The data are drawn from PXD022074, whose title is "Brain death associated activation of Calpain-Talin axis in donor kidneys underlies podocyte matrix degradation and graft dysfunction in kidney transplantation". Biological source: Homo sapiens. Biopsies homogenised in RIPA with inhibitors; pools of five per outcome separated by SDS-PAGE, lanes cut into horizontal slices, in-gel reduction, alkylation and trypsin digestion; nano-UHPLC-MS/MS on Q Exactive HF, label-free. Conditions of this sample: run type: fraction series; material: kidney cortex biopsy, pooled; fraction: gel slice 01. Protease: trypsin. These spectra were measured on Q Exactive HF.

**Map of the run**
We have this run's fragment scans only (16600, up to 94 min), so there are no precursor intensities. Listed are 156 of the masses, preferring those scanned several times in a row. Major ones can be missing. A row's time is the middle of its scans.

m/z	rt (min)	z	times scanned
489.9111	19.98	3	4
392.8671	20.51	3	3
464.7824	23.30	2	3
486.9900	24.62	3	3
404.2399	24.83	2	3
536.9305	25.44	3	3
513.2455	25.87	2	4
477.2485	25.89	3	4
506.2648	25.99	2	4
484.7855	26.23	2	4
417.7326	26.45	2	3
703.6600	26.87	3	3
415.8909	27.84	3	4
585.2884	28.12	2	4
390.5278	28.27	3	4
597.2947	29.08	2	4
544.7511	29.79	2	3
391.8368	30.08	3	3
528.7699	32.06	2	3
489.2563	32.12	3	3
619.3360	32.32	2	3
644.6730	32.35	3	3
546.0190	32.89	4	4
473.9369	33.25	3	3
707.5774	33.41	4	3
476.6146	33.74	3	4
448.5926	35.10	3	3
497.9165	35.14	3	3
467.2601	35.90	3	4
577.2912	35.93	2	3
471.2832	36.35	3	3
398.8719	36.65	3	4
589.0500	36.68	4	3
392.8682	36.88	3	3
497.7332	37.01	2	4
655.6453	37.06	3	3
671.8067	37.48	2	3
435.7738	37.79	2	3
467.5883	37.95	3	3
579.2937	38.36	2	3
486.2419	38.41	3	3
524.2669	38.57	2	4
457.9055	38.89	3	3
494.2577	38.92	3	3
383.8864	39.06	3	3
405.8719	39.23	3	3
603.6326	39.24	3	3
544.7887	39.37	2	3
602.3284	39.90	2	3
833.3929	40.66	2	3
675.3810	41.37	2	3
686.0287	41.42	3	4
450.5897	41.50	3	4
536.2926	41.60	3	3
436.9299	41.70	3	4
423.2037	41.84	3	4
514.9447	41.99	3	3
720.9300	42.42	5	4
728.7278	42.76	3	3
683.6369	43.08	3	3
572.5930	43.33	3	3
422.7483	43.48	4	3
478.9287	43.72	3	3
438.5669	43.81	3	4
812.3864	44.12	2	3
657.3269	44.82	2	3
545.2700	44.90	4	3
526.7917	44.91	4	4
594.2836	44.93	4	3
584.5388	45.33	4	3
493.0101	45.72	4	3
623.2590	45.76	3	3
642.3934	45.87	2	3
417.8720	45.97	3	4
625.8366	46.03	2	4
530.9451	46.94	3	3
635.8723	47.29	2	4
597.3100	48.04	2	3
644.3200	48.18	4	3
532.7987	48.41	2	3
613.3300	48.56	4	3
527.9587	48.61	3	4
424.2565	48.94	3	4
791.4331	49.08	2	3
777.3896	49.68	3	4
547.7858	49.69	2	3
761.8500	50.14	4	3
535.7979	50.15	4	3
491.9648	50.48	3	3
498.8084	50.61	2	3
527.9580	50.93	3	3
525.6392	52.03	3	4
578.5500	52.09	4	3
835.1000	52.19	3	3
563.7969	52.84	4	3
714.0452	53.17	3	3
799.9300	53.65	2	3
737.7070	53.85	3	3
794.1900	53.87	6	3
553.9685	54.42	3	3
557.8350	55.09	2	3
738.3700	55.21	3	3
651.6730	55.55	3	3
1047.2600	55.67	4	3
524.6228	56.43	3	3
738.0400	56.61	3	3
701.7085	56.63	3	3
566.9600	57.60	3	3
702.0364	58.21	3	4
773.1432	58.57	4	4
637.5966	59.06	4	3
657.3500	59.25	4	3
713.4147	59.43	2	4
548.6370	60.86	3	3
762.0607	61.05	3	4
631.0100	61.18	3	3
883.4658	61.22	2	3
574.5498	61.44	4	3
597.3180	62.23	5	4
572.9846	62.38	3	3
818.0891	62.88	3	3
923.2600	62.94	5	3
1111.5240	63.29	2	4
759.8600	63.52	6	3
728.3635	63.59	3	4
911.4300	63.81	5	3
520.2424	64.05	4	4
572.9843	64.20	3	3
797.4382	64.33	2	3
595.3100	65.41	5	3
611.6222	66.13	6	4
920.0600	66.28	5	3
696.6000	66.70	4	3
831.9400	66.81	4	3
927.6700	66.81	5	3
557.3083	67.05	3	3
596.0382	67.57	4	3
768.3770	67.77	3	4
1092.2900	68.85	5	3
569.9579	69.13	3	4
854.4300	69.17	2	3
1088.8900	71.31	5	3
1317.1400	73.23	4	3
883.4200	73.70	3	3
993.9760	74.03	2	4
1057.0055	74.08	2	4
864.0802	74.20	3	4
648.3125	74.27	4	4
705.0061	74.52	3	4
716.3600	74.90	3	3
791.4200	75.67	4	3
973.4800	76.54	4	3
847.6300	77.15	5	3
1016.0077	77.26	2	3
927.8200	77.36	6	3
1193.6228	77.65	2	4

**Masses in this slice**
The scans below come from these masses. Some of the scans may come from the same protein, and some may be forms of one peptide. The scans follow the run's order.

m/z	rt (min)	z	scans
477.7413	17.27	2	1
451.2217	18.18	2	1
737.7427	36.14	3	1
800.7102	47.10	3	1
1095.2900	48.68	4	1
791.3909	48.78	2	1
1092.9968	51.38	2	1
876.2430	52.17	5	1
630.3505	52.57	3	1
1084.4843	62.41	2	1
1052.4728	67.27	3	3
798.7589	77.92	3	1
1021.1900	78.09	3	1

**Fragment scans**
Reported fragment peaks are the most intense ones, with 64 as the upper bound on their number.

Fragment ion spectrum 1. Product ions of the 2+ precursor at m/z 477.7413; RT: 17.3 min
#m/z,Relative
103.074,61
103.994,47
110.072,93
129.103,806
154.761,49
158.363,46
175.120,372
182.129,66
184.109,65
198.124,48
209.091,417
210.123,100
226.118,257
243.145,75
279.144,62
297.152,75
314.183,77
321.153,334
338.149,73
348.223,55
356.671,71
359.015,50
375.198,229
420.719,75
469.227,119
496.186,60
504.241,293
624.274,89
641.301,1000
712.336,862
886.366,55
Fragment assignments: 110.07 (immonium H); 175.12 (y1); 226.12 (b2-NH3); 243.15 (b2); 297.15 (b3-NH3); 314.18 (b3); 321.15 (y5++); 356.67 (y6++); 375.20 (y3); 420.72 (y7++); 469.23 (p-NH3++); 504.24 (y4); 624.27 (y5-NH3); 641.30 (y5); 712.34 (y6)
Match: NKAHEAER (very strong, 99%)
From: Laminin subunit gamma-1 (LAMC1, P11047)

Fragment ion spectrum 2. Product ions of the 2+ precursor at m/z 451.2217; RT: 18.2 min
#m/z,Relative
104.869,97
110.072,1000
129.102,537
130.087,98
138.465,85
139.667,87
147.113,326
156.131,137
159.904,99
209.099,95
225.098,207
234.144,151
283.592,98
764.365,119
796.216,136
Fragment assignments: 110.07 (immonium H); 129.10 (y1-H2O); 130.09 (y1-NH3); 147.11 (y1); 225.10 (b2); 234.14 (y2); 764.37 (y7)
Match: HSQDLSSK (strong, 90%)
From: E3 ubiquitin-protein ligase RNF213 (RNF213, Q63HN8)

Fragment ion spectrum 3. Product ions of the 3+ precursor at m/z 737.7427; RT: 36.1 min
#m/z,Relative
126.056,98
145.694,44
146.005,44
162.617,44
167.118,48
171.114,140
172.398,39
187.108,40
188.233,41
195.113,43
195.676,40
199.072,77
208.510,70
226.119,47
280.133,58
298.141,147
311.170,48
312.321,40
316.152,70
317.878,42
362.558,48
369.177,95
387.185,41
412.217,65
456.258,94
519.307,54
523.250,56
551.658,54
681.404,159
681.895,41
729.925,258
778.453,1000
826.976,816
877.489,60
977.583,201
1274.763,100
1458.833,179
Fragment assignments: 167.12 (PP-CO internal); 171.11 (VA internal); 187.11 (SV internal); 195.11 (PP internal); 199.07 (b2-H2O); 298.14 (b3-H2O); 316.15 (b3); 369.18 (b4-H2O); 387.19 (b4); 456.26 (y4); 681.40 (y6); 729.93 (y14++); 778.45 (y15++); 826.98 (y16++); 877.49 (y17++); 977.58 (y9); 1274.76 (y12); 1458.83 (y14)
Match: ESVAATPPPSPSLPAKPKPPSR (strong, 90%)
From: Low-density lipoprotein receptor-related protein 2 (LRP2, P98164)

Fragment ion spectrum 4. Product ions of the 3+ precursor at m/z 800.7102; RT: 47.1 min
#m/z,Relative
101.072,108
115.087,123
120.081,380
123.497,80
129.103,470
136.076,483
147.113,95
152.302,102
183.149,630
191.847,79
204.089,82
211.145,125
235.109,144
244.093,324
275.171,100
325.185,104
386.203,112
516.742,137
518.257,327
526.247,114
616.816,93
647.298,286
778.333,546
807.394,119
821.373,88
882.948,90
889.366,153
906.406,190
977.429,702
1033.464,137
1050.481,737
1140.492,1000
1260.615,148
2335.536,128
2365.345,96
Fragment assignments: 101.07 (immonium Q); 120.08 (immonium F); 129.10 (y1-H2O); 136.08 (immonium Y); 147.11 (y1); 183.15 (PI-CO internal); 211.15 (PI internal); 235.11 (YA internal); 244.09 (EN internal); 275.17 (y2); 325.19 (NPI internal); 386.20 (y3-H2O); 516.74 (b9-H2O++); 518.26 (y4); 647.30 (y5); 778.33 (y6); 807.39 (b7); 889.37 (y7-NH3); 906.41 (y7); 977.43 (y8); 1033.46 (b9-NH3); 1050.48 (b9); 1140.49 (y9); 1260.62 (b11)
Match: SKQTTNFENPIYAQMENEQK (very strong, 99%)
From: Low-density lipoprotein receptor-related protein 2 (LRP2, P98164)

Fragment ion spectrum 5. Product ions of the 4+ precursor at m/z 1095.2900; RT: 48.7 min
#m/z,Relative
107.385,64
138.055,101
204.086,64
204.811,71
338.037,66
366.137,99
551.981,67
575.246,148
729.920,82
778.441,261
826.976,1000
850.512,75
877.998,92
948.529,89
Fragment assignments: 575.25 (b5-NH3); 729.92 (y14++); 778.44 (y15++); 826.98 (y16++); 948.53 (y19++)
Match: QTTNFENPIYAQMEN[+0.9840]EQKESVAATPPPSPSLPAKPKPPSR (very weak, 15%); alternatively QTTNFEN[+0.9840]PIYAQMENEQKESVAATPPPSPSLPAKPKPPSR (very weak, 15%); alternatively QTTNFENPIYAQMENEQKESVAATPPPSPSLPAKPKPPSR via the M+1 peak (very weak, 10%); alternatively QTTN[+0.9840]FENPIYAQMENEQKESVAATPPPSPSLPAKPKPPSR (very weak, 5%)
The extra dalton could be deamidation or an isotope peak.
From: Low-density lipoprotein receptor-related protein 2 (LRP2, P98164), if the peptide is right

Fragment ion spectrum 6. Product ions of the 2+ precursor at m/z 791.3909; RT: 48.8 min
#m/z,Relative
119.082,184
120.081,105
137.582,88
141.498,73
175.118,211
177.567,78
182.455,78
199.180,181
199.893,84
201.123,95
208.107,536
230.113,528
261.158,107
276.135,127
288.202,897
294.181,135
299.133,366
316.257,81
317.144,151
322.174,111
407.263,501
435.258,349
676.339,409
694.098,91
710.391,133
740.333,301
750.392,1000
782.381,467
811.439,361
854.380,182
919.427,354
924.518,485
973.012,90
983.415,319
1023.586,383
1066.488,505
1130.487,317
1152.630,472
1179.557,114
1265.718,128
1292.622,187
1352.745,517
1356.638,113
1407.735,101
Fragment assignments: 120.08 (immonium F); 175.12 (y1); 208.11 (b2-H2O); 322.17 (b3-NH3); 435.26 (b4-NH3); 676.34 (y6-CH4SO); 710.39 (b6-H2O); 740.33 (y6); 782.38 (p-H2O++); 854.38 (y7); 983.42 (y8); 1066.49 (y9-CH4SO); 1130.49 (y9); 1356.64 (y11)
Match: QPIIFENPM[+15.9949]YSAR (very strong, 99%)
From: Low-density lipoprotein receptor-related protein 2 (LRP2, P98164)
Likely co-fragmented peptide: TQSIEVLTLHGDIR (2+), giving 230.11 (b2); 288.20 (y2); 317.14 (b3); 811.44 (y7); 924.52 (y8); 1023.59 (y9); 1152.63 (y10); 1265.72 (y11); 1352.75 (y12); 1407.74 (b13)

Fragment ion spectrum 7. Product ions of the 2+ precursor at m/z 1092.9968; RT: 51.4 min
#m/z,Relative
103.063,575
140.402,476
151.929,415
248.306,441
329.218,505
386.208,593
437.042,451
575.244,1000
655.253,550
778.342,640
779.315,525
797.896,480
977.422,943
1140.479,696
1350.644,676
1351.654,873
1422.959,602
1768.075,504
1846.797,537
Compared with scan 4, the neutral mass is about 215.13 Da lighter. The peaks in common include that scan's y6, y8 and y9.
Fragment assignments: 386.21 (y3-H2O); 575.24 (b5-NH3); 778.34 (y6); 977.42 (y8); 1140.48 (y9); 1350.64 (y11); 1351.65 (y11 13C)
Match: QTTNFENPIYAQMENEQK (weak, 60%)
From: Low-density lipoprotein receptor-related protein 2 (LRP2, P98164), if the peptide is right

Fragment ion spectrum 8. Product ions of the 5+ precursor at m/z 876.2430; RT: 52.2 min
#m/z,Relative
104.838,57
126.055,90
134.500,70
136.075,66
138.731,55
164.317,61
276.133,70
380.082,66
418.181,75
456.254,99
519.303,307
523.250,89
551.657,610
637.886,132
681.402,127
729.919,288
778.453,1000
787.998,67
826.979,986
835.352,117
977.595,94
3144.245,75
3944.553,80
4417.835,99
Relative to scan 3, this peptide measures about 2165.97 Da heavier. Shared peaks include scan 3's y4, y6, y9, y14++, y15++ and y16++.
Fragment assignments: 136.08 (immonium Y); 456.25 (y4); 519.30 (y15+++); 551.66 (y16+++); 637.89 (y12++); 681.40 (y6); 729.92 (y14++); 778.45 (y15++); 826.98 (y16++); 835.35 (b7); 977.60 (y9)
Match: QTTNFENPIYAQMENEQKESVAATPPPSPSLPAKPKPPSR (weak, 60%)
From: Low-density lipoprotein receptor-related protein 2 (LRP2, P98164), if the peptide is right

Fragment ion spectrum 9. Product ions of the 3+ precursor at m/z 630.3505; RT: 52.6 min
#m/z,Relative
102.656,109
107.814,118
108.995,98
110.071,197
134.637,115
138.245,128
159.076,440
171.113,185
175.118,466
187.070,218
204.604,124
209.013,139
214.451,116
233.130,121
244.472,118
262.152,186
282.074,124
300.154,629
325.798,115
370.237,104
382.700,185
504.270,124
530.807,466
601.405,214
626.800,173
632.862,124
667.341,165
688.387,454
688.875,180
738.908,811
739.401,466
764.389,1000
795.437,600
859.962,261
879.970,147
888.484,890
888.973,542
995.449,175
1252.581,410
Fragment assignments: 159.08 (GE-CO internal); 171.11 (b2); 175.12 (y1); 187.07 (GE internal); 300.15 (b3); 530.81 (y9++); 601.41 (y5); 688.39 (y12++); 738.91 (y13++); 795.44 (y14++); 859.96 (y15++); 879.97 (y16-NH3++); 888.48 (y16++)
Match: LGELTVTDRTSDSLLLR (very strong, 99%)
From: Tenascin-X (TNXB, P22105)

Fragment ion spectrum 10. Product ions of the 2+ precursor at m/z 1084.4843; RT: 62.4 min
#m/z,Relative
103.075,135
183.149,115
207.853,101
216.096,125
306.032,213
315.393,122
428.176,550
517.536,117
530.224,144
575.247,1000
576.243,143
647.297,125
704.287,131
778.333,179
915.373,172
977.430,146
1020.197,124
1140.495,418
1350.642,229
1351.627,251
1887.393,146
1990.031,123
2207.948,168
Against scan 4, this peptide measures about 232.15 Da lighter. Shared peaks include that scan's y5, y6, y8 and y9. Shifted by that mass: that scan's b7 to 575.25 (b5 here).
Fragment assignments: 216.10 (TN internal); 428.18 (b4); 575.25 (b5); 647.30 (y5); 704.29 (b6); 778.33 (y6); 915.37 (b8); 977.43 (y8); 1140.50 (y9); 1350.64 (y11)
Match: [-17.0265]-QTTNFENPIYAQMENEQK (very strong, 99%)
From: Low-density lipoprotein receptor-related protein 2 (LRP2, P98164)

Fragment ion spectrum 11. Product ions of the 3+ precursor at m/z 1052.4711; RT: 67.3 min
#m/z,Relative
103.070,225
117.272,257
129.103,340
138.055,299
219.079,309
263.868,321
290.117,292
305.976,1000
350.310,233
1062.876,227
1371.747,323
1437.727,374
Fragment assignments: 219.08 (b2); 290.12 (b3); 1437.73 (y12)
Match: SMAMSEDFVM[+15.9949]EMGKQPIIFENPMYSAR (very weak, 25%); alternatively SMAMSEDFVMEM[+15.9949]GKQPIIFENPMYSAR (very weak, 20%); alternatively SMAM[+15.9949]SEDFVMEMGKQPIIFENPMYSAR (very weak, 15%)
These differ only in where the modification sits.
From: Low-density lipoprotein receptor-related protein 2 (LRP2, P98164), if the peptide is right

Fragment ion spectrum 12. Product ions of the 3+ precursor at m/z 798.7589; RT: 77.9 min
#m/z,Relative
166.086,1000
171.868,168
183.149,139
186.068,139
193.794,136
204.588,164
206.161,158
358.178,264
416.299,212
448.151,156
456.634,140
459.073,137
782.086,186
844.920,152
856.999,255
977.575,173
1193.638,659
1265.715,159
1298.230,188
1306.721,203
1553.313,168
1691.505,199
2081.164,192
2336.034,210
Fragment assignments: 358.18 (PLM[+15.9949] internal); 416.30 (y3); 977.58 (y8); 1193.64 (y10); 1306.72 (y11)
Match: VM[+15.9949]EELPLM[+15.9949]LLSEFSLVDKLR (weak, 60%)
From: E3 ubiquitin-protein ligase RNF213 (RNF213, Q63HN8), if the peptide is right

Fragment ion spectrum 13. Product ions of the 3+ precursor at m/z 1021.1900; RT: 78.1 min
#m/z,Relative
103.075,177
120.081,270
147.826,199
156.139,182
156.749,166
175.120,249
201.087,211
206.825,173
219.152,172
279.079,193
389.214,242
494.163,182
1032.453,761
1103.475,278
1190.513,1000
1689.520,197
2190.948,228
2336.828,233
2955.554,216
Fragment assignments: 120.08 (immonium F); 175.12 (y1); 201.09 (b2); 389.21 (y3); 1032.45 (y9); 1103.48 (y10); 1190.51 (y11)
Match: EALGGINELKVFVDLASISAGENDIDVDR via the M+2 peak (weak, 50%); alternatively EALGGIN[+0.9840]ELKVFVDLASISAGENDIDVDR via the M+1 peak (very weak, 10%)
The extra dalton could be deamidation or an isotope peak.
From: E3 ubiquitin-protein ligase RNF213 (RNF213, Q63HN8), if the peptide is right

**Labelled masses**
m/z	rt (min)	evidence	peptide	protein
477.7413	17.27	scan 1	NKAHEAER	LAMC1
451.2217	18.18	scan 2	HSQDLSSK	RNF213
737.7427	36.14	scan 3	ESVAATPPPSPSLPAKPKPPSR	LRP2
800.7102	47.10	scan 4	SKQTTNFENPIYAQMENEQK	LRP2
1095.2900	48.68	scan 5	QTTNFENPIYAQMEN[+0.9840]EQKESVAATPPPSPSLPAKPKPPSR (only a guess)	LRP2, if the peptide is right
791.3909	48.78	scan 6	QPIIFENPM[+15.9949]YSAR	LRP2
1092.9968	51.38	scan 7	QTTNFENPIYAQMENEQK (uncertain)	LRP2, if the peptide is right
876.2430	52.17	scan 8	QTTNFENPIYAQMENEQKESVAATPPPSPSLPAKPKPPSR (uncertain)	LRP2, if the peptide is right
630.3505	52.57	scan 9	LGELTVTDRTSDSLLLR	TNXB
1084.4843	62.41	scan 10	[-17.0265]-QTTNFENPIYAQMENEQK	LRP2
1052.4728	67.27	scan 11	SMAMSEDFVM[+15.9949]EMGKQPIIFENPMYSAR (only a guess)	LRP2, if the peptide is right
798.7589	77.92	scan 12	VM[+15.9949]EELPLM[+15.9949]LLSEFSLVDKLR (uncertain)	RNF213, if the peptide is right
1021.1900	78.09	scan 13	EALGGINELKVFVDLASISAGENDIDVDR via the M+2 peak (only a guess)	RNF213, if the peptide is right

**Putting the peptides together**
- Scans 3, 4, 6 and 10: 4 peptides of Low-density lipoprotein receptor-related protein 2 (LRP2, P98164). These scans cover residues 4517-4529 and 4587-4628 of its 4655 residues. Scans 5, 7, 8 and 11 may belong here too.